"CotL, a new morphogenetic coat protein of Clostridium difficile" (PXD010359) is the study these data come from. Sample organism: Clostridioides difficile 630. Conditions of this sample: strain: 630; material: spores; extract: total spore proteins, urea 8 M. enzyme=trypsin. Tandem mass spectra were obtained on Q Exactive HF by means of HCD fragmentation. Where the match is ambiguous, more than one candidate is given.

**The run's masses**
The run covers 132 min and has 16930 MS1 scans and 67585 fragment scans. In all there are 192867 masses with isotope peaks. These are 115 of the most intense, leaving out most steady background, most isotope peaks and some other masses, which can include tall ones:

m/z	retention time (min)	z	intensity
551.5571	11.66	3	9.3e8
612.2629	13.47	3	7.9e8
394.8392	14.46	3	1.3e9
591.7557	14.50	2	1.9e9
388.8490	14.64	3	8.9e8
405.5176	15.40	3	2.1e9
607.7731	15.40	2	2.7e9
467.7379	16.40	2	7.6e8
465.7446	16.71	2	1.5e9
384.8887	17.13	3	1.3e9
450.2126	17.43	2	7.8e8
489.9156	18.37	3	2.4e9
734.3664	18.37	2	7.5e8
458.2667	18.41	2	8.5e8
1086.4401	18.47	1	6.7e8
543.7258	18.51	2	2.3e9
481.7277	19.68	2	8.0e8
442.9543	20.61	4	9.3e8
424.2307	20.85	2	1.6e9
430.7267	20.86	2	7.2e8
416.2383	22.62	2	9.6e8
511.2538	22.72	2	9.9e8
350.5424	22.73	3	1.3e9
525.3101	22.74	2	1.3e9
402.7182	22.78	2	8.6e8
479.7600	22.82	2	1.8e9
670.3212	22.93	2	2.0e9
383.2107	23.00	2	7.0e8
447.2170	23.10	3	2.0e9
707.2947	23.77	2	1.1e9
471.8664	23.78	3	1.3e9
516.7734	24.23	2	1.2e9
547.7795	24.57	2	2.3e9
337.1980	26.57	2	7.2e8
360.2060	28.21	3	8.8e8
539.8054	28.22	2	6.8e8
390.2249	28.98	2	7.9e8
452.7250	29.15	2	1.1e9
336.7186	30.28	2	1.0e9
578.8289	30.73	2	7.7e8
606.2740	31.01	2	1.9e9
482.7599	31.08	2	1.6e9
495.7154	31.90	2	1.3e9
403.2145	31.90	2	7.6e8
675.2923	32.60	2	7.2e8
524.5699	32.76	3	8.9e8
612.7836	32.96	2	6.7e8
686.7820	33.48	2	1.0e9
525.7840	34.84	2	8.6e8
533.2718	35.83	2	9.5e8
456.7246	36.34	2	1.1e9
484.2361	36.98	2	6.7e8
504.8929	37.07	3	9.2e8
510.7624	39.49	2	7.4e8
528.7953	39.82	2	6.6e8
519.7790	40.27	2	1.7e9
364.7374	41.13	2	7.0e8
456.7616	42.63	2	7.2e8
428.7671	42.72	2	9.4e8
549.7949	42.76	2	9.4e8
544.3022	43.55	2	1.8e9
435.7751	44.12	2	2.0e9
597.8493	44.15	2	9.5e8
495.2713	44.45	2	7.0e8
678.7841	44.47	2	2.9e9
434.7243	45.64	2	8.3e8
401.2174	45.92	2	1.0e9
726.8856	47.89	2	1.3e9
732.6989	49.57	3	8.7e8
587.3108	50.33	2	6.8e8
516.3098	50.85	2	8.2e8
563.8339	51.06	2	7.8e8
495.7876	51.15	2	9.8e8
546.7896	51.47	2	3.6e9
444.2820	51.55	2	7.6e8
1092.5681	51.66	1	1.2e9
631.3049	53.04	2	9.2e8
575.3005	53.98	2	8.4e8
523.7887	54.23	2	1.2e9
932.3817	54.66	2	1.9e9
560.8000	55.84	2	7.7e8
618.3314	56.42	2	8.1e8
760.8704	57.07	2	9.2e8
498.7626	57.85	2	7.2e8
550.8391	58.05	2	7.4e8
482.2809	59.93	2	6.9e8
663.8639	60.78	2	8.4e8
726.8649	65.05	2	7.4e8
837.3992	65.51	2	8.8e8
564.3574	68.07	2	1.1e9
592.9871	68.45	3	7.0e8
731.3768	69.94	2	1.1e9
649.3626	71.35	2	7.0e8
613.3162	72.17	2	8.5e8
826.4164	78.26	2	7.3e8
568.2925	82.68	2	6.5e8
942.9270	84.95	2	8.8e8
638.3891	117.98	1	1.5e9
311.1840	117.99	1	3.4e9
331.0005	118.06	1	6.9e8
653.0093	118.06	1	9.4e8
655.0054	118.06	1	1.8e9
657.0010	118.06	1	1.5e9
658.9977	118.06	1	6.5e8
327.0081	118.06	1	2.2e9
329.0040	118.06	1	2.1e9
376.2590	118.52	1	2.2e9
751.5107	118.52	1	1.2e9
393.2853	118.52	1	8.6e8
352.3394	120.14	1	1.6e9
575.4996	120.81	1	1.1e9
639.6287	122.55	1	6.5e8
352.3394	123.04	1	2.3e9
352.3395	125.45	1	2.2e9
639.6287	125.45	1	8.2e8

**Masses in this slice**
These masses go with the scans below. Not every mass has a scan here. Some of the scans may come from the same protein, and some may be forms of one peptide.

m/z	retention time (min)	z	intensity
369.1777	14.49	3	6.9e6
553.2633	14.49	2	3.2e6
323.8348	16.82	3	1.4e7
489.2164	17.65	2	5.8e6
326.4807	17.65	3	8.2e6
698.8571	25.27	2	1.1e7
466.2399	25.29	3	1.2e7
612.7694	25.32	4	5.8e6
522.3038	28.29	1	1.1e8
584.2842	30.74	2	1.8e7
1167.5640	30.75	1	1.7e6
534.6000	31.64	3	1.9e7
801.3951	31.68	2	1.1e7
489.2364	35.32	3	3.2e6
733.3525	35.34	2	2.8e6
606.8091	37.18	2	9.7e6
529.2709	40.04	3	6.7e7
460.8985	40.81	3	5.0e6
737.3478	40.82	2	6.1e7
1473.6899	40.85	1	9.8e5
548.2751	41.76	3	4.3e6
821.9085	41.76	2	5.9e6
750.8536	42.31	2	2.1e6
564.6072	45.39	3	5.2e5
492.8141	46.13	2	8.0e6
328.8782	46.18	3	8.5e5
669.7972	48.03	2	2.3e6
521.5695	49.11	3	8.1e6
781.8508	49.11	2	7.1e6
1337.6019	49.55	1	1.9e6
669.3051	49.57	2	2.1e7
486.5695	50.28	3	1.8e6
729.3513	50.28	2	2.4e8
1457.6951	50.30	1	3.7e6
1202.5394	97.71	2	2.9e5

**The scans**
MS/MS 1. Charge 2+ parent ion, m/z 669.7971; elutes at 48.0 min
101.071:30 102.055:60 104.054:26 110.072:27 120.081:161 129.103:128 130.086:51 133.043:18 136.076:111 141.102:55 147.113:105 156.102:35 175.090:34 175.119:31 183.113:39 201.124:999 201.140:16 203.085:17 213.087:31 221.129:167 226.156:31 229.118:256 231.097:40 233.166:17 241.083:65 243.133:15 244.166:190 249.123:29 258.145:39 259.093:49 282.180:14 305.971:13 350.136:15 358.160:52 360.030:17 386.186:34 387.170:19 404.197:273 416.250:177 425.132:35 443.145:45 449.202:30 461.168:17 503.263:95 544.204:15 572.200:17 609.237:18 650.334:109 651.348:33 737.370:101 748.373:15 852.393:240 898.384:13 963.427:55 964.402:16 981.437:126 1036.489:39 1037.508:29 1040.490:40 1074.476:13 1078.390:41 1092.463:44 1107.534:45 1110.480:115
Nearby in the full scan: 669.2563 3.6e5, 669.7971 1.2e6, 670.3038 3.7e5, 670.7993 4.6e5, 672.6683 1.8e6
Candidates, best first:
* DIEEN[+0.9840]SFVC[+57.0215]PK (0.99)
Protein: Acetyl-coenzyme A carboxylase carboxyl transferase subunit beta (accD, Q187P6)
Annotated peaks: 102.055 is E immonium, 120.081 is F immonium, 129.103 is y1-H2O+, 130.086 is y1-NH3+, 133.043 is C(cam) immonium, 147.113 is y1+, 201.124 is a2+, 226.156 is y2-H2O+, 229.118 is b2+, 231.097 is internal EE-CO, 241.083 is internal EE-H2O, 243.133 is internal IE, 244.166 is y2+, 259.093 is internal EE, 350.136 is internal N[+0.9840]SF, 358.160 is b3+, 386.186 is y3-H2O+, 387.170 is y3-NH3+, 404.197 is y3+, 449.202 is internal N[+0.9840]SFV, 503.263 is y4+, 650.334 is y5+, 737.370 is y6+, 852.393 is y7+, 963.427 is y8-H2O+, 964.402 is y8-NH3+, 981.437 is y8+, 1092.463 is y9-H2O+, 1110.480 is y9+

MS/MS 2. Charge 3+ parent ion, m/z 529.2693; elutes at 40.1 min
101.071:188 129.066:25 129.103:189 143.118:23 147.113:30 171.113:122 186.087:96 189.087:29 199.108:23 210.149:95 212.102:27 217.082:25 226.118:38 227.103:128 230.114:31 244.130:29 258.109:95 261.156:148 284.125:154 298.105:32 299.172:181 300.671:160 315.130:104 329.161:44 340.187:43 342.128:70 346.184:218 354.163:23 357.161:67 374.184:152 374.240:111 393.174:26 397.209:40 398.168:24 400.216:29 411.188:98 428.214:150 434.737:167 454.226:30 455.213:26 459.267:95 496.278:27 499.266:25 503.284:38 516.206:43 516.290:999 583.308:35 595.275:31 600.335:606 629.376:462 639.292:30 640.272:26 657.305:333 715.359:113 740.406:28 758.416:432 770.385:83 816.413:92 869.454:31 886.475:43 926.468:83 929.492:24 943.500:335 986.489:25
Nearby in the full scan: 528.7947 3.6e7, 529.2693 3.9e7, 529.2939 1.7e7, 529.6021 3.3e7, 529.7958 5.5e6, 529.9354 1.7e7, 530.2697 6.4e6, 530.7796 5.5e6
Candidates, best first:
* KMNPGELTDPEINK (0.99)
Protein: D-2-hydroxyacid dehydrogenase (NAD(+)) (ldhA, Q5U922)
Annotated peaks: 129.103 is y1-H2O+, 147.113 is y1+, 244.130 is y2-NH3+, 261.156 is y2+, 284.125 is internal PGE, 300.671 is y5++, 340.187 is internal PEI, 342.128 is internal DPE, 357.161 is b3-NH3+, 374.184 is b3+, 374.240 is y3+, 397.209 is internal PGEL, 398.168 is internal NPGE, 454.226 is internal PEIN, 455.213 is internal DPEI, 503.284 is y4+, 583.308 is y5-NH3+, 600.335 is y5+, 639.292 is b6-H2O+, 640.272 is b6-NH3+, 657.305 is b6+, 715.359 is y6+, 770.385 is b7+, 816.413 is y7+, 929.492 is y8+
Apparently also in the isolation window: LGQEIGLGNR (2+, m/z 528.79): 171.113 is b2+, 299.172 is b3+, 346.184 is y3+, 428.214 is b4+, 459.267 is y4+, 516.290 is y5+, 629.376 is y6+, 758.416 is y7+, 886.475 is y8+, 943.500 is y9+

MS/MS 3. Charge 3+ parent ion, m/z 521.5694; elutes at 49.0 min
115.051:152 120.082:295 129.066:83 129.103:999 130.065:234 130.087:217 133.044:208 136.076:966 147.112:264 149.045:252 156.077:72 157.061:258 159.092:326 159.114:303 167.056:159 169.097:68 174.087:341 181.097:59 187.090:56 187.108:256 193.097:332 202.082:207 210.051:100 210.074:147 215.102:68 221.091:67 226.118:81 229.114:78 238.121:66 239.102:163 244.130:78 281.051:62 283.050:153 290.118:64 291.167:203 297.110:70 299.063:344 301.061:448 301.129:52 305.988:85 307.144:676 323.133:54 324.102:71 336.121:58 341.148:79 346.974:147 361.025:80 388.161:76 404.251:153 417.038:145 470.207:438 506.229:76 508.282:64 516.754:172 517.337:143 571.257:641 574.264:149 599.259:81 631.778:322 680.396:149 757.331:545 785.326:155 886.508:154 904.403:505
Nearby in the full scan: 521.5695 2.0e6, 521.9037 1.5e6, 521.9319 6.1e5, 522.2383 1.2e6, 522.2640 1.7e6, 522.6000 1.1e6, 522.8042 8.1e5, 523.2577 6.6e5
Candidates, best first:
* NSVDDKFWTYC[+57.0215]K (0.99)
Protein: Acetyl-coenzyme A carboxylase carboxyl transferase subunit beta (accD, Q187P6)
Annotated peaks: 120.082 is F immonium, 129.103 is y1-H2O+, 130.087 is y1-NH3+, 133.044 is C(cam) immonium, 136.076 is Y immonium, 147.112 is y1+, 159.092 is W immonium, 159.114 is internal SV-CO, 169.097 is internal SV-H2O, 174.087 is a2+, 187.108 is internal SV, 202.082 is b2+, 215.102 is internal VD, 244.130 is internal DK, 290.118 is y2-NH3+, 307.144 is y2+, 324.102 is internal YC[+57.0215], 470.207 is y3+, 506.229 is internal DDKF, 516.754 is y7++, 571.257 is y4+, 574.264 is y8++, 631.778 is y9++, 757.331 is y5+, 904.403 is y6+
Apparently also in the isolation window: HYSPNADVYIISGK (3+, m/z 521.93): 291.167 is y3+, 301.129 is b2+, 388.161 is b3+, 404.251 is y4+, 517.337 is y5+, 599.259 is b5+, 680.396 is y6+, 785.326 is b7+

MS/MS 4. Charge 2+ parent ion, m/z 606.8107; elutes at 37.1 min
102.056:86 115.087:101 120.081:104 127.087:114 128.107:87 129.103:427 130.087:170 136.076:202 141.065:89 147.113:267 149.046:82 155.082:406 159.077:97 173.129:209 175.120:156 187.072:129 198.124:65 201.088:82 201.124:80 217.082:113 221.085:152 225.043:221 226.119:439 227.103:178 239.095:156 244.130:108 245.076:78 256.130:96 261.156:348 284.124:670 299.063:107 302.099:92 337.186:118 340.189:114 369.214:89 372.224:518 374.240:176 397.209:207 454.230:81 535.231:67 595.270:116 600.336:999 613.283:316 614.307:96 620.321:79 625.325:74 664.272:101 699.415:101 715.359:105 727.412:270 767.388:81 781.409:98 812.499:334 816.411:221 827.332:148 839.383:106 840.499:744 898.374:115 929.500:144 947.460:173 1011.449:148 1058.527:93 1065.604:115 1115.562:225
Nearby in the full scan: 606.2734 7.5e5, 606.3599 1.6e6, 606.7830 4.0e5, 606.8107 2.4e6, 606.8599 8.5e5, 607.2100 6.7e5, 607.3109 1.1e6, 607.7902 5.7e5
Compared with scan 2, this peptide measures about 373.18 Da lighter. Recurring here: scan 2's y1+, y2+, y3+, y5+, y6+, y7+ and y8+. Shifted by that mass: that scan's b6+ to 284.124 (b3+ here), b7+ to 397.209 (b4+ here).
Candidates, best first:
* PGELTDPEINK (0.99)
Protein: D-2-hydroxyacid dehydrogenase (NAD(+)) (ldhA, Q5U922)
Annotated peaks: 102.056 is E immonium, 127.087 is a2+, 129.103 is y1-H2O+, 130.087 is y1-NH3+, 147.113 is y1+, 155.082 is b2+, 159.077 is internal GE-CO, 187.072 is internal GE, 217.082 is internal TD, 227.103 is internal PE, 244.130 is y2-NH3+, 256.130 is a3+, 261.156 is y2+, 284.124 is b3+, 340.189 is internal PEI, 369.214 is a4+, 374.240 is y3+, 397.209 is b4+, 454.230 is internal PEIN, 595.270 is b6-H2O+, 600.336 is y5+, 613.283 is b6+, 715.359 is y6+, 816.411 is y7+, 839.383 is b8+, 929.500 is y8+, 1115.562 is y10+

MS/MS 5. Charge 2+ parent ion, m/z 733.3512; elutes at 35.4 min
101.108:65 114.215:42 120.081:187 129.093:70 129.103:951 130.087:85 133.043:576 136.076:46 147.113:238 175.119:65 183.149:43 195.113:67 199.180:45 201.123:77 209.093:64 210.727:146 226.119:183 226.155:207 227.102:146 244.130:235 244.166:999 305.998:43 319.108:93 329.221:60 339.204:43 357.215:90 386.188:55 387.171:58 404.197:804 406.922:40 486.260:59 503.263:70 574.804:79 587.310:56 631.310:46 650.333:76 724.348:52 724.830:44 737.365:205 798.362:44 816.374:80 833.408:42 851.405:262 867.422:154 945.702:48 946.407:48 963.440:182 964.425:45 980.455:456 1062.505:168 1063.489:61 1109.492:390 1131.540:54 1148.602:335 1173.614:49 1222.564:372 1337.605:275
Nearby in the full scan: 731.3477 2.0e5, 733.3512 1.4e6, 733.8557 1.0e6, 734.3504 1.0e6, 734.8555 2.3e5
Compared with scan 1, the neutral mass is about 127.11 Da heavier. Shared peaks include scan 1's y1+, y2+, y3+, y4+, y5+ and y6+.
Candidates, best first:
* KDIEENSFVC[+57.0215]PK (0.99)
Protein: Acetyl-coenzyme A carboxylase carboxyl transferase subunit beta (accD, Q187P6)
Annotated peaks: 101.108 is a1+, 120.081 is F immonium, 129.103 is y1-H2O+, 130.087 is y1-NH3+, 133.043 is C(cam) immonium, 147.113 is y1+, 226.119 is b2-H2O+, 226.155 is y2-H2O+, 227.102 is b2-NH3+, 244.130 is b2+, 244.166 is y2+, 329.221 is a3+, 339.204 is b3-H2O+, 357.215 is b3+, 386.188 is y3-H2O+, 387.171 is y3-NH3+, 404.197 is y3+, 486.260 is b4+, 503.263 is y4+, 650.333 is y5+, 724.348 is p-H2O++, 724.830 is p-NH3++, 737.365 is y6+, 798.362 is b7-H2O+, 816.374 is b7+, 833.408 is y7-H2O+, 851.405 is y7+, 946.407 is b8-NH3+, 963.440 is b8+, 980.455 is y8+, 1062.505 is b9+, 1109.492 is y9+, 1337.605 is y11+

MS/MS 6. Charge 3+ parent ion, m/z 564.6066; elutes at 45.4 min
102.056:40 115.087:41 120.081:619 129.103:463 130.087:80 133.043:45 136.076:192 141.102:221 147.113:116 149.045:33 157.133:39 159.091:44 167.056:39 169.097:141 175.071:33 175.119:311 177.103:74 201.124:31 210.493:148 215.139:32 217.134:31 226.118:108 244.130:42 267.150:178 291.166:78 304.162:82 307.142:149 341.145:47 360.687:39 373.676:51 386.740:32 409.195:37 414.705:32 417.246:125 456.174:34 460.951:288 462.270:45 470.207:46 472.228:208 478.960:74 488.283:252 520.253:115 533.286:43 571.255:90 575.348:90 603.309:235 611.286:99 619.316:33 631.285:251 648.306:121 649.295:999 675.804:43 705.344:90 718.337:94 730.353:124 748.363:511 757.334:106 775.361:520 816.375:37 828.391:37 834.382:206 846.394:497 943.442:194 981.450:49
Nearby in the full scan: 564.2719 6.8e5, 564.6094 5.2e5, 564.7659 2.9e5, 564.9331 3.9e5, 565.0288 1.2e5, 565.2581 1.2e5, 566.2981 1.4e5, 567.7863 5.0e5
Candidates, best first:
* KNSVDDKFWTYC[+57.0215]K selected as M+1 (0.65)
* KN[+0.9840]SVDDKFWTYC[+57.0215]K (0.10)
Protein: Acetyl-coenzyme A carboxylase carboxyl transferase subunit beta (accD, Q187P6), if the peptide is right
Annotated peaks (top candidate): 120.081 is F immonium, 129.103 is y1-H2O+, 130.087 is y1-NH3+, 133.043 is C(cam) immonium, 136.076 is Y immonium, 147.113 is y1+, 159.091 is W immonium, 226.118 is b2-NH3+, 307.142 is y2+, 470.207 is y3+, 571.255 is y4+, 757.334 is y5+

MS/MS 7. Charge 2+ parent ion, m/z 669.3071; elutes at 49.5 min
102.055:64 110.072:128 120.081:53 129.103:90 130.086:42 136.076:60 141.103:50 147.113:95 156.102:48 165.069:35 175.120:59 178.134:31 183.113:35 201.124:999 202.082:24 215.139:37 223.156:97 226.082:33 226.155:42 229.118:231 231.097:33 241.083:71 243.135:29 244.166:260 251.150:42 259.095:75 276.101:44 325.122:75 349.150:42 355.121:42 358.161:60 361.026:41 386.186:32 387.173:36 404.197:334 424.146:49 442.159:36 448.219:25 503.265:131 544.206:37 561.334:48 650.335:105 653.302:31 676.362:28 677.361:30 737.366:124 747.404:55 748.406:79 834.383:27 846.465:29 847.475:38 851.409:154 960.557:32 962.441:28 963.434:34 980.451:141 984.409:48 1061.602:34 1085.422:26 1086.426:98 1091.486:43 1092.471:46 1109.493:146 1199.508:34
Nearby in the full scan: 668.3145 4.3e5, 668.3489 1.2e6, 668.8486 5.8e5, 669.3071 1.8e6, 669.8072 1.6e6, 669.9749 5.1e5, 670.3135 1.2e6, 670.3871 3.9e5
Compared with scan 1, the neutral mass is about 0.98 Da lighter. Recurring here: that scan's b2+, b3+, y1+, y2+, y3+, y4+, y5+ and y6+. Moved by the same mass: scan 1's y7+ to 851.409, y8+ to 980.451, y9+ to 1109.493.
Candidates, best first:
* DIEENSFVC[+57.0215]PK (0.99)
Protein: Acetyl-coenzyme A carboxylase carboxyl transferase subunit beta (accD, Q187P6)
Annotated peaks: 102.055 is E immonium, 120.081 is F immonium, 129.103 is y1-H2O+, 130.086 is y1-NH3+, 147.113 is y1+, 201.124 is a2+, 202.082 is internal NS, 215.139 is internal IE-CO, 226.155 is y2-H2O+, 229.118 is b2+, 231.097 is internal EE-CO, 241.083 is internal EE-H2O, 243.135 is internal IE, 244.166 is y2+, 259.095 is internal EE, 349.150 is internal NSF, 358.161 is b3+, 386.186 is y3-H2O+, 387.173 is y3-NH3+, 404.197 is y3+, 448.219 is internal NSFV, 503.265 is y4+, 650.335 is y5+, 737.366 is y6+, 834.383 is y7-NH3+, 851.409 is y7+, 962.441 is y8-H2O+, 963.434 is y8-NH3+, 980.451 is y8+, 1091.486 is y9-H2O+, 1092.471 is y9-NH3+, 1109.493 is y9+

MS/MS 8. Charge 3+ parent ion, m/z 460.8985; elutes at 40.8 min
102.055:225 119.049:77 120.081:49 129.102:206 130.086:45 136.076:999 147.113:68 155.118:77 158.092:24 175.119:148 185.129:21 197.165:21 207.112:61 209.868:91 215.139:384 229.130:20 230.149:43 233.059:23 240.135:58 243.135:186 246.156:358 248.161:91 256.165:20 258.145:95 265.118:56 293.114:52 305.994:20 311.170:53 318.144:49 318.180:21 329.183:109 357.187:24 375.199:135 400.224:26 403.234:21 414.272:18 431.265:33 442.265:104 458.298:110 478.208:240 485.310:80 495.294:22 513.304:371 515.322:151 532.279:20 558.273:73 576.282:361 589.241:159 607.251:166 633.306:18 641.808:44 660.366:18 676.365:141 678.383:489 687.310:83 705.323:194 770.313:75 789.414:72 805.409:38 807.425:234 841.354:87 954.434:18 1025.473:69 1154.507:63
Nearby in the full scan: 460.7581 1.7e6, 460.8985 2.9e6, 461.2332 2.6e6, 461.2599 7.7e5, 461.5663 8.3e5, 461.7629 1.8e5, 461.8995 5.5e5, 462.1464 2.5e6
Candidates, best first: not identified

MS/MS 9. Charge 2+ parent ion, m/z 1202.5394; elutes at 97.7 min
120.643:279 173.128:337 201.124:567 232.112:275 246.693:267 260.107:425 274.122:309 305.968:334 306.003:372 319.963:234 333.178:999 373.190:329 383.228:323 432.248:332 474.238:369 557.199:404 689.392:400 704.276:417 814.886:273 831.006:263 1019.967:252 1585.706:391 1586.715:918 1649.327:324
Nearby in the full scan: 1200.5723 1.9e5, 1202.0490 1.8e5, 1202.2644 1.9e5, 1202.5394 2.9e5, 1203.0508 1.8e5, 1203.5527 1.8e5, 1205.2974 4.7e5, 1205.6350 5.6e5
Candidates, best first:
* TVIC[+57.0215]VMN[+0.9840]PDFMMGSMGSIVGEK (0.85)
* TVIC[+57.0215]VMNPDFMMGSMGSIVGEK selected as M+1 (0.05)
Protein: Acetyl-coenzyme A carboxylase carboxyl transferase subunit beta (accD, Q187P6)
Annotated peaks (top candidate): 173.128 is a2+, 201.124 is b2+, 333.178 is y3+, 373.190 is internal VIC[+57.0215], 432.248 is y4+, 474.238 is b4+, 689.392 is y7+, 1585.706 is y15+

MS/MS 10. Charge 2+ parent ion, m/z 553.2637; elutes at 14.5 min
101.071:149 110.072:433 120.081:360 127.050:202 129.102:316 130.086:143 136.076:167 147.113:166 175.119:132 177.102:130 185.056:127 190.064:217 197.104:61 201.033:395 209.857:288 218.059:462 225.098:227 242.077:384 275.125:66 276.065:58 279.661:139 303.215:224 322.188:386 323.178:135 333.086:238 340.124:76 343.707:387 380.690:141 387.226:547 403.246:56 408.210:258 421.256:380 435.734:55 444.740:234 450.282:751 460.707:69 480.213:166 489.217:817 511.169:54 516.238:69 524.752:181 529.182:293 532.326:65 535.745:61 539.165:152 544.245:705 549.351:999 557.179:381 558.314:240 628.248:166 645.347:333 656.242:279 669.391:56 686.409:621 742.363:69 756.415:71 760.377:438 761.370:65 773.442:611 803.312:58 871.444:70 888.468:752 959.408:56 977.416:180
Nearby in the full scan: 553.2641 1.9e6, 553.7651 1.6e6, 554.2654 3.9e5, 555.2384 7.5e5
Candidates, best first:
* GC[+57.0215]DSHVFRK (0.99)
Protein: Acetyl-coenzyme A carboxylase carboxyl transferase subunit beta (accD, Q187P6)
Annotated peaks: 110.072 is H immonium, 120.081 is F immonium, 129.102 is y1-H2O+, 130.086 is y1-NH3+, 147.113 is y1+, 190.064 is a2+, 197.104 is internal SH-CO, 218.059 is b2+, 225.098 is internal SH, 276.065 is internal C[+57.0215]D, 303.215 is y2+, 333.086 is b3+, 340.124 is internal DSH, 343.707 is y5++, 387.226 is y6++, 403.246 is internal VFR, 435.734 is y7-H2O++, 444.740 is y7++, 450.282 is y3+, 480.213 is b8++, 516.238 is y8-NH3++, 524.752 is y8++, 529.182 is a5+, 532.326 is y4-NH3+, 539.165 is b5-H2O+, 549.351 is y4+, 557.179 is b5+, 628.248 is a6+, 656.242 is b6+, 669.391 is y5-NH3+, 686.409 is y5+, 756.415 is y6-NH3+, 773.442 is y6+, 803.312 is b7+, 871.444 is y7-NH3+, 888.468 is y7+, 959.408 is b8+

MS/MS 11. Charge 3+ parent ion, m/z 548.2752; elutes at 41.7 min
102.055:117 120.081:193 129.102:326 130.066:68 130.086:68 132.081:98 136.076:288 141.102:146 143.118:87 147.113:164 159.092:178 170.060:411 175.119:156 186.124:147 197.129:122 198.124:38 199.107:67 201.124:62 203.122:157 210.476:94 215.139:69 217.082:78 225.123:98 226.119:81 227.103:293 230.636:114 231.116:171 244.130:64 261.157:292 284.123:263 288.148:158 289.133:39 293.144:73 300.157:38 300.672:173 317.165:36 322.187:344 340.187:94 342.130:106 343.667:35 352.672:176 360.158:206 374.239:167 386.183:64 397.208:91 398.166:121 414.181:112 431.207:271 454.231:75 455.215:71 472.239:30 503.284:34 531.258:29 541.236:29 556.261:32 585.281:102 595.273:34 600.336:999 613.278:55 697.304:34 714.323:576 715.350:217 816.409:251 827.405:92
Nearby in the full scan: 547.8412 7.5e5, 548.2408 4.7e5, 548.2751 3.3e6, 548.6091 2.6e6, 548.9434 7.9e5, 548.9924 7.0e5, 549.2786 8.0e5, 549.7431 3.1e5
Against scan 2, this peptide measures about 57.02 Da heavier. Shared peaks include that scan's y1+, y2+, y3+, y4+, y5+, y5++ and y7+. Shifted by that mass: scan 2's b3+ to 431.207, b6+ to 714.323, b7+ to 827.405.
Candidates, best first:
* [+57.0215]-KMNPGELTDPEINK (0.70)
* K[+57.0215]MNPGELTDPEINK (0.20)
Protein: D-2-hydroxyacid dehydrogenase (NAD(+)) (ldhA, Q5U922)
Annotated peaks (top candidate): 102.055 is E immonium, 129.102 is y1-H2O+, 130.086 is y1-NH3+, 147.113 is y1+, 186.124 is b1+, 197.129 is internal LT-H2O, 199.107 is internal PE-CO, 215.139 is internal LT, 217.082 is internal TD, 227.103 is internal PE, 244.130 is y2-NH3+, 261.157 is y2+, 284.123 is internal PGE, 293.144 is b5++, 300.157 is internal GEL, 300.672 is y5++, 317.165 is b2+, 340.187 is internal PEI, 342.130 is internal DPE, 374.239 is y3+, 397.208 is internal PGEL, 398.166 is internal NPGE, 414.181 is b3-NH3+, 431.207 is b3+, 454.231 is internal PEIN, 455.215 is internal DPEI, 503.284 is y4+, 585.281 is b5+, 600.336 is y5+, 697.304 is b6-NH3+, 714.323 is b6+, 816.409 is y7+, 827.405 is b7+

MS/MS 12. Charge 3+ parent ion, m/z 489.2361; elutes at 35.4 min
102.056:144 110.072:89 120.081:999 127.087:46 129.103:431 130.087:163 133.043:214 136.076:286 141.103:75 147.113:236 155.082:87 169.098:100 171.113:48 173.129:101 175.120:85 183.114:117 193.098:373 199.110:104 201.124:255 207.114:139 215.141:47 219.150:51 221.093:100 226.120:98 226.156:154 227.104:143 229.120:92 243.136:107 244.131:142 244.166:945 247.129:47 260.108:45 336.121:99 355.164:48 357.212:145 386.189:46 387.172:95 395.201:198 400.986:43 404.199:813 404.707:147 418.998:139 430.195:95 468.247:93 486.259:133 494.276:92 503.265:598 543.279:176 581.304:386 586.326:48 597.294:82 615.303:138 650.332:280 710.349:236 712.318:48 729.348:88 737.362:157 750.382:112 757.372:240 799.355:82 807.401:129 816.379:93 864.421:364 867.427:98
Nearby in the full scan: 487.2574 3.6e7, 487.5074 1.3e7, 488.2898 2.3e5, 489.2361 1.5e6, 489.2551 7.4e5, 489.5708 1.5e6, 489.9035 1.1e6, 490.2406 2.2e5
Same neutral mass as scan 5, in a different charge state and at about the same time. Recurring here: that scan's b4+, b7+, y1+, y2+, y3+, y4+, y5+ and y6+.
Candidates, best first:
* KDIEENSFVC[+57.0215]PK (0.99)
Protein: Acetyl-coenzyme A carboxylase carboxyl transferase subunit beta (accD, Q187P6)
Annotated peaks: 102.056 is E immonium, 120.081 is F immonium, 129.103 is y1-H2O+, 130.087 is y1-NH3+, 133.043 is C(cam) immonium, 147.113 is y1+, 201.124 is internal DI-CO, 215.141 is internal IE-CO, 226.120 is b2-H2O+, 226.156 is y2-H2O+, 227.104 is b2-NH3+, 229.120 is internal DI, 243.136 is internal IE, 244.131 is b2+, 244.166 is y2+, 260.108 is internal VC[+57.0215], 357.212 is b3+, 386.189 is y3-H2O+, 387.172 is y3-NH3+, 404.199 is y3+, 468.247 is b4-H2O+, 486.259 is b4+, 503.265 is y4+, 597.294 is b5-H2O+, 615.303 is b5+, 650.332 is y5+, 712.318 is b6-NH3+, 729.348 is b6+, 737.362 is y6+, 799.355 is b7-NH3+, 816.379 is b7+

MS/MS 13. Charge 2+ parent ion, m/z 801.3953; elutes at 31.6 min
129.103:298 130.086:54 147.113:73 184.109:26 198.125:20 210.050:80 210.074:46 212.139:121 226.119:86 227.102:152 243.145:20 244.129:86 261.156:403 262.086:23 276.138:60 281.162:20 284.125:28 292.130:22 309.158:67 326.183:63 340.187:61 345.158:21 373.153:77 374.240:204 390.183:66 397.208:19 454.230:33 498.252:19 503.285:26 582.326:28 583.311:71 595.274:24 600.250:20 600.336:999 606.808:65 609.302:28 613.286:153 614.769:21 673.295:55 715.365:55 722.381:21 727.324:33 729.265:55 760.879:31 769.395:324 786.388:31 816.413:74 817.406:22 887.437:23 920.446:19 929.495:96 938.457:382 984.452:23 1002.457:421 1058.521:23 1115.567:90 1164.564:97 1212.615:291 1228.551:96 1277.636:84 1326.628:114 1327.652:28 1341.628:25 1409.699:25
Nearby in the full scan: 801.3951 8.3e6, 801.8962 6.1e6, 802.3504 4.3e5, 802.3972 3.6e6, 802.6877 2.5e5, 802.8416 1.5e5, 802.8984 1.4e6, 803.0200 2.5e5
Against scan 2, this peptide measures about 15.99 Da heavier. Recurring here: that scan's y1+, y2+, y3+, y4+, y5+, y6+, y7+ and y8+. Moved by the same mass: scan 2's b3+ to 390.183, b6+ to 673.295, b7+ to 786.388.
Candidates, best first:
* KM[+15.9949]NPGELTDPEINK (0.99)
Protein: D-2-hydroxyacid dehydrogenase (NAD(+)) (ldhA, Q5U922)
Annotated peaks: 129.103 is y1-H2O+, 130.086 is y1-NH3+, 147.113 is y1+, 212.139 is b2-CH4SO+, 227.102 is internal PE, 243.145 is y2-H2O+, 244.129 is y2-NH3+, 261.156 is y2+, 262.086 is internal M[+15.9949]N, 276.138 is b2+, 284.125 is internal PGE, 326.183 is b3-CH4SO+, 340.187 is internal PEI, 373.153 is b3-NH3+, 374.240 is y3+, 390.183 is b3+, 397.208 is internal PGEL, 454.230 is internal PEIN, 503.285 is y4+, 582.326 is y5-H2O+, 583.311 is y5-NH3+, 600.336 is y5+, 606.808 is y11++, 609.302 is b6-CH4SO+, 613.286 is internal PGELTD, 614.769 is b11++, 673.295 is b6+, 715.365 is y6+, 722.381 is b7-CH4SO+, 769.395 is p-CH4SO++, 786.388 is b7+, 816.413 is y7+, 887.437 is b8+, 929.495 is y8+, 938.457 is b9-CH4SO+, 984.452 is b9-H2O+, 1002.457 is b9+, 1058.521 is y9+, 1115.567 is y10+, 1212.615 is y11+, 1228.551 is b11+, 1277.636 is b12-CH4SO+, 1341.628 is b12+, 1409.699 is y13-CH4SO+

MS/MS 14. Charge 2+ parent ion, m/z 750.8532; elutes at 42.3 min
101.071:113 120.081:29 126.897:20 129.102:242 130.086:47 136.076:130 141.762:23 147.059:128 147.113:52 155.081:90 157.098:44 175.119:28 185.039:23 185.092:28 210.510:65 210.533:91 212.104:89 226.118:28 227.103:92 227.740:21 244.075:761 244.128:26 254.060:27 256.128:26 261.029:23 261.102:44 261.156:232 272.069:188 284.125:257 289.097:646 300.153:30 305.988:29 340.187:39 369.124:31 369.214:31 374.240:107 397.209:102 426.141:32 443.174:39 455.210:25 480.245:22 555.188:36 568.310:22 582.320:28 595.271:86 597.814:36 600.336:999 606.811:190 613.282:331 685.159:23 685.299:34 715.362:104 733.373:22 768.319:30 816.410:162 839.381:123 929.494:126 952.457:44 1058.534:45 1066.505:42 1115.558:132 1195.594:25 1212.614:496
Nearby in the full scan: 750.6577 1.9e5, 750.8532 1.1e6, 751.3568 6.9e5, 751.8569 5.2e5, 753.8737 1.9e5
Candidates, best first: unidentified

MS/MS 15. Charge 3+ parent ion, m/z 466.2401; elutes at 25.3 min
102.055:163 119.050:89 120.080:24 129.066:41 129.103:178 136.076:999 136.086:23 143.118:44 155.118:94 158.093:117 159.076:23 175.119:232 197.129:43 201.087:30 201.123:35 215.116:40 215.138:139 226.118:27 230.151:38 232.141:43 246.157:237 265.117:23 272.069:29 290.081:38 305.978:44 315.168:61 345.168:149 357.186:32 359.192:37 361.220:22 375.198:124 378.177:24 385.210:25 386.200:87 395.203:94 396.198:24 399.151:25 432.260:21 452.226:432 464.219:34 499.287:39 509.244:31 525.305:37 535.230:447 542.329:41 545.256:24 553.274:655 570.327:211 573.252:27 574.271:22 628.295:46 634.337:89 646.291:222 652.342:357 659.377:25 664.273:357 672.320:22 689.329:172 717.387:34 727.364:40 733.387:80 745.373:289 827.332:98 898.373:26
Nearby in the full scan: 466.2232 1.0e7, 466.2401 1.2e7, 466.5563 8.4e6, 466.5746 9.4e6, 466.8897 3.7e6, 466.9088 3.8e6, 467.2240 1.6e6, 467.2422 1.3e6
Candidates, best first:
* TKESEAVVTGYGR (0.99)
Protein: Acetyl-coenzyme A carboxylase carboxyl transferase subunit beta (accD, Q187P6)
Annotated peaks: 102.055 is E immonium, 136.076 is Y immonium, 158.093 is y1-NH3+, 159.076 is internal TG, 175.119 is y1+, 201.087 is internal EA, 201.123 is internal VT, 215.116 is y2-NH3+, 230.151 is b2+, 232.141 is y2+, 359.192 is b3+, 378.177 is y3-NH3+, 395.203 is y3+, 452.226 is y4+, 553.274 is y5+, 628.295 is b6-H2O+, 634.337 is y6-H2O+, 652.342 is y6+, 727.364 is b7-H2O+, 745.373 is b7+

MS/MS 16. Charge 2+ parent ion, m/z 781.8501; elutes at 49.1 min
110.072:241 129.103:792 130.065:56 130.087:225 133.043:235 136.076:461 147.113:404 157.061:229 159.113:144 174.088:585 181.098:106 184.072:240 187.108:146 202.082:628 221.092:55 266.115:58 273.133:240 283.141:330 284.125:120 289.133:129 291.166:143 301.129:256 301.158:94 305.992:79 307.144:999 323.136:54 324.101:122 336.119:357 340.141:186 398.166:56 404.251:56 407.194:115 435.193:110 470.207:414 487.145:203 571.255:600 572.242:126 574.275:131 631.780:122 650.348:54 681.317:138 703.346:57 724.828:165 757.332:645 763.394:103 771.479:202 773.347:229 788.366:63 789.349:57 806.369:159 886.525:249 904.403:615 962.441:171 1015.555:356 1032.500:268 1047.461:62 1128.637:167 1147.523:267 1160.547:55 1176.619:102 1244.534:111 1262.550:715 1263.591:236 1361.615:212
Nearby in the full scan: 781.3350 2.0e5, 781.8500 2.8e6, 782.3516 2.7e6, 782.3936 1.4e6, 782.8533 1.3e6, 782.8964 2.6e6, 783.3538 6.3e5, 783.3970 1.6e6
The same neutral mass as scan 3, in a different charge state and at about the same time. Recurring here: that scan's b2+, y1+, y2+, y3+, y4+, y5+, y6+ and y9++.
Candidates, best first:
* NSVDDKFWTYC[+57.0215]K (0.99)
Protein: Acetyl-coenzyme A carboxylase carboxyl transferase subunit beta (accD, Q187P6)
Annotated peaks: 129.103 is y1-H2O+, 130.087 is y1-NH3+, 133.043 is C(cam) immonium, 136.076 is Y immonium, 147.113 is y1+, 159.113 is internal SV-CO, 174.088 is a2+, 184.072 is b2-H2O+, 187.108 is internal SV, 202.082 is b2+, 283.141 is b3-H2O+, 284.125 is b3-NH3+, 289.133 is y2-H2O+, 307.144 is y2+, 324.101 is internal YC[+57.0215], 398.166 is b4-H2O+, 470.207 is y3+, 571.255 is y4+, 631.780 is y9++, 681.317 is y10++, 724.828 is y11++, 757.332 is y5+, 788.366 is b7-H2O+, 789.349 is b7-NH3+, 806.369 is b7+, 904.403 is y6+, 1032.500 is y7+, 1147.523 is y8+, 1244.534 is y9-H2O+, 1262.550 is y9+, 1361.615 is y10+

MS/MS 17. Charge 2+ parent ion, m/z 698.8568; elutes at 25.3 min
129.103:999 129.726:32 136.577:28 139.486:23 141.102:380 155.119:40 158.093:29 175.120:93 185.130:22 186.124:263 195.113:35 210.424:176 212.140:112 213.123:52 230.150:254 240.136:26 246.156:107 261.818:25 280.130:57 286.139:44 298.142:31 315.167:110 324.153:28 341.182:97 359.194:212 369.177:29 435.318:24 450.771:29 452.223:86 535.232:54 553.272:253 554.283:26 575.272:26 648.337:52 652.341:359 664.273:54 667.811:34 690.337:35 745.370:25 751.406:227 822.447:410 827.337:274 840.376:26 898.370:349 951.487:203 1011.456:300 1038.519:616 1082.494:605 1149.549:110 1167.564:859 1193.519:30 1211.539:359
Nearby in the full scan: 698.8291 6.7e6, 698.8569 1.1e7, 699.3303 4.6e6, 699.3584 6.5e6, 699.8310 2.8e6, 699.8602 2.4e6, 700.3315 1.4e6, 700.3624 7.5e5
Same neutral mass as scan 15, in a different charge state and at about the same time. The peaks in common include scan 15's b2+, b3+, b7+, y1+, y4+, y5+ and y6+.
Candidates, best first:
* TKESEAVVTGYGR (0.99)
Protein: Acetyl-coenzyme A carboxylase carboxyl transferase subunit beta (accD, Q187P6)
Annotated peaks: 158.093 is y1-NH3+, 175.120 is y1+, 212.140 is b2-H2O+, 213.123 is b2-NH3+, 230.150 is b2+, 341.182 is b3-H2O+, 359.194 is b3+, 452.223 is y4+, 553.272 is y5+, 575.272 is b5+, 648.337 is y12++, 652.341 is y6+, 690.337 is p-NH3++, 745.370 is b7+, 751.406 is y7+, 822.447 is y8+, 951.487 is y9+, 1038.519 is y10+, 1149.549 is y11-H2O+, 1167.564 is y11+

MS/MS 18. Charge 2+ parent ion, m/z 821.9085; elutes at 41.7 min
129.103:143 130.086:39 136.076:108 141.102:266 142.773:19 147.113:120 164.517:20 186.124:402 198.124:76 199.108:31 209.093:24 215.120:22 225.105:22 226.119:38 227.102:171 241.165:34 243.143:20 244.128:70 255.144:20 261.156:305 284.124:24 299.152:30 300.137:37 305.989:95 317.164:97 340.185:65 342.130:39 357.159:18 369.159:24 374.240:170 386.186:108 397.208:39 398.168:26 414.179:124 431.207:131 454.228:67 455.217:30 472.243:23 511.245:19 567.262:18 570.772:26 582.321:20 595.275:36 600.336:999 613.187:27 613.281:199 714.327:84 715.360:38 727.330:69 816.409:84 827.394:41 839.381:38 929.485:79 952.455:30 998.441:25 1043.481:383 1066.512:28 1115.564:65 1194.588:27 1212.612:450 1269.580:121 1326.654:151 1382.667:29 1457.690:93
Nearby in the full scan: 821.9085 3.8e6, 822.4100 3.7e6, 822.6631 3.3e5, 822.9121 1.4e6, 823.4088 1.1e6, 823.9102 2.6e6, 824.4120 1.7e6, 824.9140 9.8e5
Relative to scan 2, the neutral mass is about 57.02 Da heavier. The peaks in common include scan 2's y1+, y2+, y3+, y5+, y6+, y7+ and y8+. Shifted by that mass: scan 2's b3+ to 431.207, b6+ to 714.327.
Candidates, best first:
* [+57.0215]-KMNPGELTDPEINK (0.70)
* K[+57.0215]MNPGELTDPEINK (0.20)
Protein: D-2-hydroxyacid dehydrogenase (NAD(+)) (ldhA, Q5U922)
Annotated peaks (top candidate): 129.103 is y1-H2O+, 130.086 is y1-NH3+, 147.113 is y1+, 186.124 is b1+, 199.108 is internal PE-CO, 209.093 is internal PE-H2O, 227.102 is internal PE, 244.128 is y2-NH3+, 261.156 is y2+, 284.124 is internal PGE, 299.152 is b2-H2O+, 300.137 is b2-NH3+, 317.164 is b2+, 340.185 is internal PEI, 342.130 is internal DPE, 374.240 is y3+, 397.208 is internal PGEL, 398.168 is internal NPGE, 414.179 is b3-NH3+, 431.207 is b3+, 454.228 is internal PEIN, 455.217 is internal DPEI, 570.772 is b10++, 582.321 is y5-H2O+, 600.336 is y5+, 613.281 is internal PGELTD, 714.327 is b6+, 715.360 is y6+, 816.409 is y7+, 929.485 is y8+, 1043.481 is b9+, 1115.564 is y10+, 1212.612 is y11+, 1269.580 is b11+, 1326.654 is y12+, 1382.667 is b12+, 1457.690 is y13+

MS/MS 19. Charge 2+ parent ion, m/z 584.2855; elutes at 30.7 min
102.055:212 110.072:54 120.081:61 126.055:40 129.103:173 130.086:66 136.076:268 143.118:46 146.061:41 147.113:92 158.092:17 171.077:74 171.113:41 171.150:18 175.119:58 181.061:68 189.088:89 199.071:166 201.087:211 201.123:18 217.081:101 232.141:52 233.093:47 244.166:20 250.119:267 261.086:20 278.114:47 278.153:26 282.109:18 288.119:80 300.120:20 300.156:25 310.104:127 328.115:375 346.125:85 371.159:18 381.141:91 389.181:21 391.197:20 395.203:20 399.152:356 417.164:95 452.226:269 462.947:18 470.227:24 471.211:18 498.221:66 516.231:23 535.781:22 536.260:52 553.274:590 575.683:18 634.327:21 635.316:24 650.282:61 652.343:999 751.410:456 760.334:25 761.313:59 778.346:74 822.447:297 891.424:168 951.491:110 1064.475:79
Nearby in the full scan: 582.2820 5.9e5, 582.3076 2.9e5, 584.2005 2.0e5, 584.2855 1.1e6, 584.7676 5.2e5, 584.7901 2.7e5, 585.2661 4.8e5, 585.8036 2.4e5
Relative to scan 15, this peptide measures about 229.14 Da lighter. Shared peaks include that scan's y1+, y2+, y3+, y4+, y5+ and y6+. Shifted by that mass: that scan's b7+ to 516.231 (b5+ here).
Candidates, best first:
* ESEAVVTGYGR (0.99)
Protein: Acetyl-coenzyme A carboxylase carboxyl transferase subunit beta (accD, Q187P6)
Annotated peaks: 102.055 is a1+, 136.076 is Y immonium, 143.118 is internal AV-CO, 158.092 is y1-NH3+, 171.113 is internal AV, 175.119 is y1+, 189.088 is a2+, 199.071 is b2-H2O+, 201.087 is internal EA, 201.123 is internal VT, 217.081 is b2+, 232.141 is y2+, 278.114 is internal GYG, 288.119 is internal SEA, 300.156 is internal EAV, 328.115 is b3-H2O+, 346.125 is b3+, 395.203 is y3+, 399.152 is b4-H2O+, 417.164 is b4+, 452.226 is y4+, 498.221 is b5-H2O+, 516.231 is b5+, 553.274 is y5+, 634.327 is y6-H2O+, 635.316 is y6-NH3+, 652.343 is y6+, 751.410 is y7+, 822.447 is y8+, 951.491 is y9+

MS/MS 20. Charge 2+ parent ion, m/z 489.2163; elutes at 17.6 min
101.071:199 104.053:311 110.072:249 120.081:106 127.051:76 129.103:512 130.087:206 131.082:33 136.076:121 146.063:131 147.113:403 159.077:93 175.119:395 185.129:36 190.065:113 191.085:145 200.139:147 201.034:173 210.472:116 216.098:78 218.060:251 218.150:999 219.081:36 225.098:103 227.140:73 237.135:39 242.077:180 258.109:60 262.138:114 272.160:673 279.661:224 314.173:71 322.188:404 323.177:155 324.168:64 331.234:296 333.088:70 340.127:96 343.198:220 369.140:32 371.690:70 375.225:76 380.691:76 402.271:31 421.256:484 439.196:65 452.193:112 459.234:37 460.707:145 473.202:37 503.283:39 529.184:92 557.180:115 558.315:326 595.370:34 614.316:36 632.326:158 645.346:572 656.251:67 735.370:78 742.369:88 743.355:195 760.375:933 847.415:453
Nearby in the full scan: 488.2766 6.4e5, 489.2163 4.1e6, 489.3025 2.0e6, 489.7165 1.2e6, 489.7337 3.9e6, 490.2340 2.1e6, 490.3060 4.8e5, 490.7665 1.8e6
Against scan 10, the neutral mass is about 128.09 Da lighter. Recurring here: scan 10's b2+, b3+, b5+ and b6+. Shifted by that mass, divided by the ion's charge: scan 10's y2+ to 175.119 (y1+ here), y3+ to 322.188 (y2+ here), y4+ to 421.256 (y3+ here), y5+ to 558.315 (y4+ here), y5++ to 279.661 (y4++ here).
Candidates, best first:
* GC[+57.0215]DSHVFR (0.99)
Protein: Acetyl-coenzyme A carboxylase carboxyl transferase subunit beta (accD, Q187P6)
Annotated peaks: 110.072 is H immonium, 120.081 is F immonium, 175.119 is y1+, 190.065 is a2+, 218.060 is b2+, 225.098 is internal SH, 237.135 is internal HV, 279.661 is y4++, 314.173 is y5-H2O++, 322.188 is y2+, 323.177 is y5++, 324.168 is internal SHV, 333.088 is b3+, 340.127 is internal DSH, 380.691 is y6++, 421.256 is y3+, 439.196 is internal DSHV, 452.193 is y7-NH3++, 460.707 is y7++, 529.184 is a5+, 557.180 is b5+, 558.315 is y4+, 645.346 is y5+, 656.251 is b6+, 742.369 is y6-H2O+, 743.355 is y6-NH3+, 760.375 is y6+

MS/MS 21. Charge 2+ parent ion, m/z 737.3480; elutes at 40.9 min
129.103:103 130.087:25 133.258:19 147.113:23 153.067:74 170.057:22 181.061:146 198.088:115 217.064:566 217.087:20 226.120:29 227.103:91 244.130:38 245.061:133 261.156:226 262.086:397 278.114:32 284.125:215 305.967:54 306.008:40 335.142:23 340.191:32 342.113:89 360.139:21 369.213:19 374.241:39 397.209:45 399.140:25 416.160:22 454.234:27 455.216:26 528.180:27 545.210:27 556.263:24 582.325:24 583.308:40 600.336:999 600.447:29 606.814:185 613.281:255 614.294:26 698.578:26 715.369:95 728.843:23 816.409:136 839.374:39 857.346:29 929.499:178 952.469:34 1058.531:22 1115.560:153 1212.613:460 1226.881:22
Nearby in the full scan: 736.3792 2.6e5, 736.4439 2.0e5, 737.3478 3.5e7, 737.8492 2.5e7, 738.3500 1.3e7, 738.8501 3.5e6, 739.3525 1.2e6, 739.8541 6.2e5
Compared with scan 13, this peptide measures about 128.09 Da lighter. The peaks in common include scan 13's y5+, y6+, y7+, y8+, y9+, y10+, y11+ and y11++. Moved by the same mass: scan 13's b3+ to 262.086 (b2+ here), b6+ to 545.210 (b5+ here).
Candidates, best first:
* M[+15.9949]NPGELTDPEINK (0.99)
Protein: D-2-hydroxyacid dehydrogenase (NAD(+)) (ldhA, Q5U922)
Annotated peaks: 129.103 is y1-H2O+, 130.087 is y1-NH3+, 147.113 is y1+, 198.088 is b2-CH4SO+, 227.103 is internal PE, 244.130 is y2-NH3+, 245.061 is b2-NH3+, 261.156 is y2+, 262.086 is b2+, 284.125 is internal PGE, 342.113 is b3-NH3+, 374.241 is y3+, 397.209 is internal PGEL, 399.140 is b4-NH3+, 416.160 is b4+, 454.234 is internal PEIN, 455.216 is internal DPEI, 528.180 is b5-NH3+, 545.210 is b5+, 582.325 is y5-H2O+, 583.308 is y5-NH3+, 600.336 is y5+, 606.814 is y11++, 613.281 is internal PGELTD, 715.369 is y6+, 728.843 is p-NH3++, 816.409 is y7+, 857.346 is b8-NH3+, 929.499 is y8+, 1058.531 is y9+, 1115.560 is y10+, 1212.613 is y11+

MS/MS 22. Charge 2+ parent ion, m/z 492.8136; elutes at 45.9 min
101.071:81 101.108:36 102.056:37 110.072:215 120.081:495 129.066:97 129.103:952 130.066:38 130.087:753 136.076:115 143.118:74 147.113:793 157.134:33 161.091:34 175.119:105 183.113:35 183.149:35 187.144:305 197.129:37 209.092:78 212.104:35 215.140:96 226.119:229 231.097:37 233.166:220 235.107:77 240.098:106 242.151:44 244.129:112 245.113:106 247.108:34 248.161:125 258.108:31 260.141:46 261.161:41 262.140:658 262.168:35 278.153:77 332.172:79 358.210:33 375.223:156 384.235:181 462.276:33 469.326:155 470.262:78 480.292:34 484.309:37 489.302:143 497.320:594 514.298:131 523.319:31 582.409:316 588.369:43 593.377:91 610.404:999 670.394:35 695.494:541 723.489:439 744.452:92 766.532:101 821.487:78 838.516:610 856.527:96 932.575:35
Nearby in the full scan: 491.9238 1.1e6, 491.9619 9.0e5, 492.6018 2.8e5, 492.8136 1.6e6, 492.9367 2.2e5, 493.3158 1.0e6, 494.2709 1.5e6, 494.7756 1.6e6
Candidates, best first:
* RINLLIDK (0.99)
Protein: Acetyl-coenzyme A carboxylase carboxyl transferase subunit beta (accD, Q187P6)
Annotated peaks: 101.108 is K immonium, 129.103 is y1-H2O+, 130.087 is y1-NH3+, 147.113 is y1+, 244.129 is y2-H2O+, 245.113 is y2-NH3+, 262.140 is y2+, 375.223 is y3+, 384.235 is b3+, 469.326 is a4+, 480.292 is b4-NH3+, 497.320 is b4+, 582.409 is a5+, 593.377 is b5-NH3+, 610.404 is b5+, 695.494 is a6+, 723.489 is b6+, 821.487 is b7-NH3+, 838.516 is b7+

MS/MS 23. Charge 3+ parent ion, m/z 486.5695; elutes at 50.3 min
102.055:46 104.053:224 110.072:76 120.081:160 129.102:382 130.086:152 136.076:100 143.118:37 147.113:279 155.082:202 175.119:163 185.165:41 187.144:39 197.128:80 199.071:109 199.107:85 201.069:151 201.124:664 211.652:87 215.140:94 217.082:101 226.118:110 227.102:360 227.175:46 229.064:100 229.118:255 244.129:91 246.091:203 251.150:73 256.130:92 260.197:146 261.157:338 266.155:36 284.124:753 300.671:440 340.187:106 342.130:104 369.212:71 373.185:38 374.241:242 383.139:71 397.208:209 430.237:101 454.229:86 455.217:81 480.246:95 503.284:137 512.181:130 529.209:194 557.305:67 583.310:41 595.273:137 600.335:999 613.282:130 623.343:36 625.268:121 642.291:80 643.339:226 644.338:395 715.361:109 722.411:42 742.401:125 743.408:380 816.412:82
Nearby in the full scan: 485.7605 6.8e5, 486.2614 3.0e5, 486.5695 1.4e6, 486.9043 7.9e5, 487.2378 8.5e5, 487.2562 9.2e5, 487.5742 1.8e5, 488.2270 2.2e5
Relative to scan 21, the neutral mass is about 15.99 Da lighter. Recurring here: that scan's y1+, y2+, y3+, y5+, y6+ and y7+. Moved by the same mass: scan 21's b2+ to 246.091, b5+ to 529.209.
Candidates, best first:
* MNPGELTDPEINK (0.99)
Protein: D-2-hydroxyacid dehydrogenase (NAD(+)) (ldhA, Q5U922)
Annotated peaks: 102.055 is E immonium, 104.053 is M immonium, 129.102 is y1-H2O+, 130.086 is y1-NH3+, 147.113 is y1+, 229.064 is b2-NH3+, 244.129 is y2-NH3+, 246.091 is b2+, 261.157 is y2+, 284.124 is internal PGE, 300.671 is y5++, 340.187 is internal PEI, 342.130 is internal DPE, 374.241 is y3+, 383.139 is b4-NH3+, 397.208 is internal PGEL, 454.229 is internal PEIN, 455.217 is internal DPEI, 503.284 is y4+, 512.181 is b5-NH3+, 529.209 is b5+, 583.310 is y5-NH3+, 600.335 is y5+, 613.282 is internal PGELTD, 625.268 is b6-NH3+, 642.291 is b6+, 715.361 is y6+, 816.412 is y7+

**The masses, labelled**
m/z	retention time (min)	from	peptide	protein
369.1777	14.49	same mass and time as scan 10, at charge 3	GC[+57.0215]DSHVFRK	accD
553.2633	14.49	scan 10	GC[+57.0215]DSHVFRK	accD
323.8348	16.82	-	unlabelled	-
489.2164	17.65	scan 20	GC[+57.0215]DSHVFR	accD
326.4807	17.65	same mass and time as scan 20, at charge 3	GC[+57.0215]DSHVFR	accD
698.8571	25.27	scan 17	TKESEAVVTGYGR	accD
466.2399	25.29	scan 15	TKESEAVVTGYGR	accD
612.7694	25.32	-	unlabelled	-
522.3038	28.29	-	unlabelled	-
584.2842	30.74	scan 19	ESEAVVTGYGR	accD
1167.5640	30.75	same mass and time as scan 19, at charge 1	ESEAVVTGYGR	accD
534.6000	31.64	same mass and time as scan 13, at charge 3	KM[+15.9949]NPGELTDPEINK	ldhA
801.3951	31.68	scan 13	KM[+15.9949]NPGELTDPEINK	ldhA
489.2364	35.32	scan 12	KDIEENSFVC[+57.0215]PK	accD
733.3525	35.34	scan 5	KDIEENSFVC[+57.0215]PK	accD
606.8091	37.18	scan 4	PGELTDPEINK	ldhA
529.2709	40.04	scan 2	KMNPGELTDPEINK	ldhA
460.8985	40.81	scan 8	unlabelled	-
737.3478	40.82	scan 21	M[+15.9949]NPGELTDPEINK	ldhA
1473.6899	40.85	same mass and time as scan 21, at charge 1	M[+15.9949]NPGELTDPEINK	ldhA
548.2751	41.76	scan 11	[+57.0215]-KMNPGELTDPEINK (site uncertain)	ldhA
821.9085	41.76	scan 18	[+57.0215]-KMNPGELTDPEINK (site uncertain)	ldhA
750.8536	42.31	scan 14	unlabelled	-
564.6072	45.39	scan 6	KNSVDDKFWTYC[+57.0215]K selected as M+1 (uncertain)	accD, if the peptide is right
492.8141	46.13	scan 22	RINLLIDK	accD
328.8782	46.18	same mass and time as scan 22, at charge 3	RINLLIDK	accD
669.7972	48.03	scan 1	DIEEN[+0.9840]SFVC[+57.0215]PK	accD
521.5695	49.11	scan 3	NSVDDKFWTYC[+57.0215]K	accD
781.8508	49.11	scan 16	NSVDDKFWTYC[+57.0215]K	accD
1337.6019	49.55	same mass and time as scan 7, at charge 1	DIEENSFVC[+57.0215]PK	accD
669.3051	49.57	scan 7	DIEENSFVC[+57.0215]PK	accD
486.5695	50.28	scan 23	MNPGELTDPEINK	ldhA
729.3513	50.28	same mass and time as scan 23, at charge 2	MNPGELTDPEINK	ldhA
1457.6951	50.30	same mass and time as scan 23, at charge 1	MNPGELTDPEINK	ldhA
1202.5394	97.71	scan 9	TVIC[+57.0215]VMN[+0.9840]PDFMMGSMGSIVGEK	accD

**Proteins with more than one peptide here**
- Scans 1, 3, 5, 7, 9, 10, 12, 15, 16, 17, 19, 20 and 22: 9 peptides of Acetyl-coenzyme A carboxylase carboxyl transferase subunit beta (accD, Q187P6). These scans cover residues 25-56, 68-75, 107-119 and 125-146 of its 284 residues. Scan 6 may belong here too.
- Scans 2, 4, 11, 13, 18, 21 and 23: 3 peptides of D-2-hydroxyacid dehydrogenase (NAD(+)) (ldhA, Q5U922). These scans cover residues 273-286 of its 332 residues.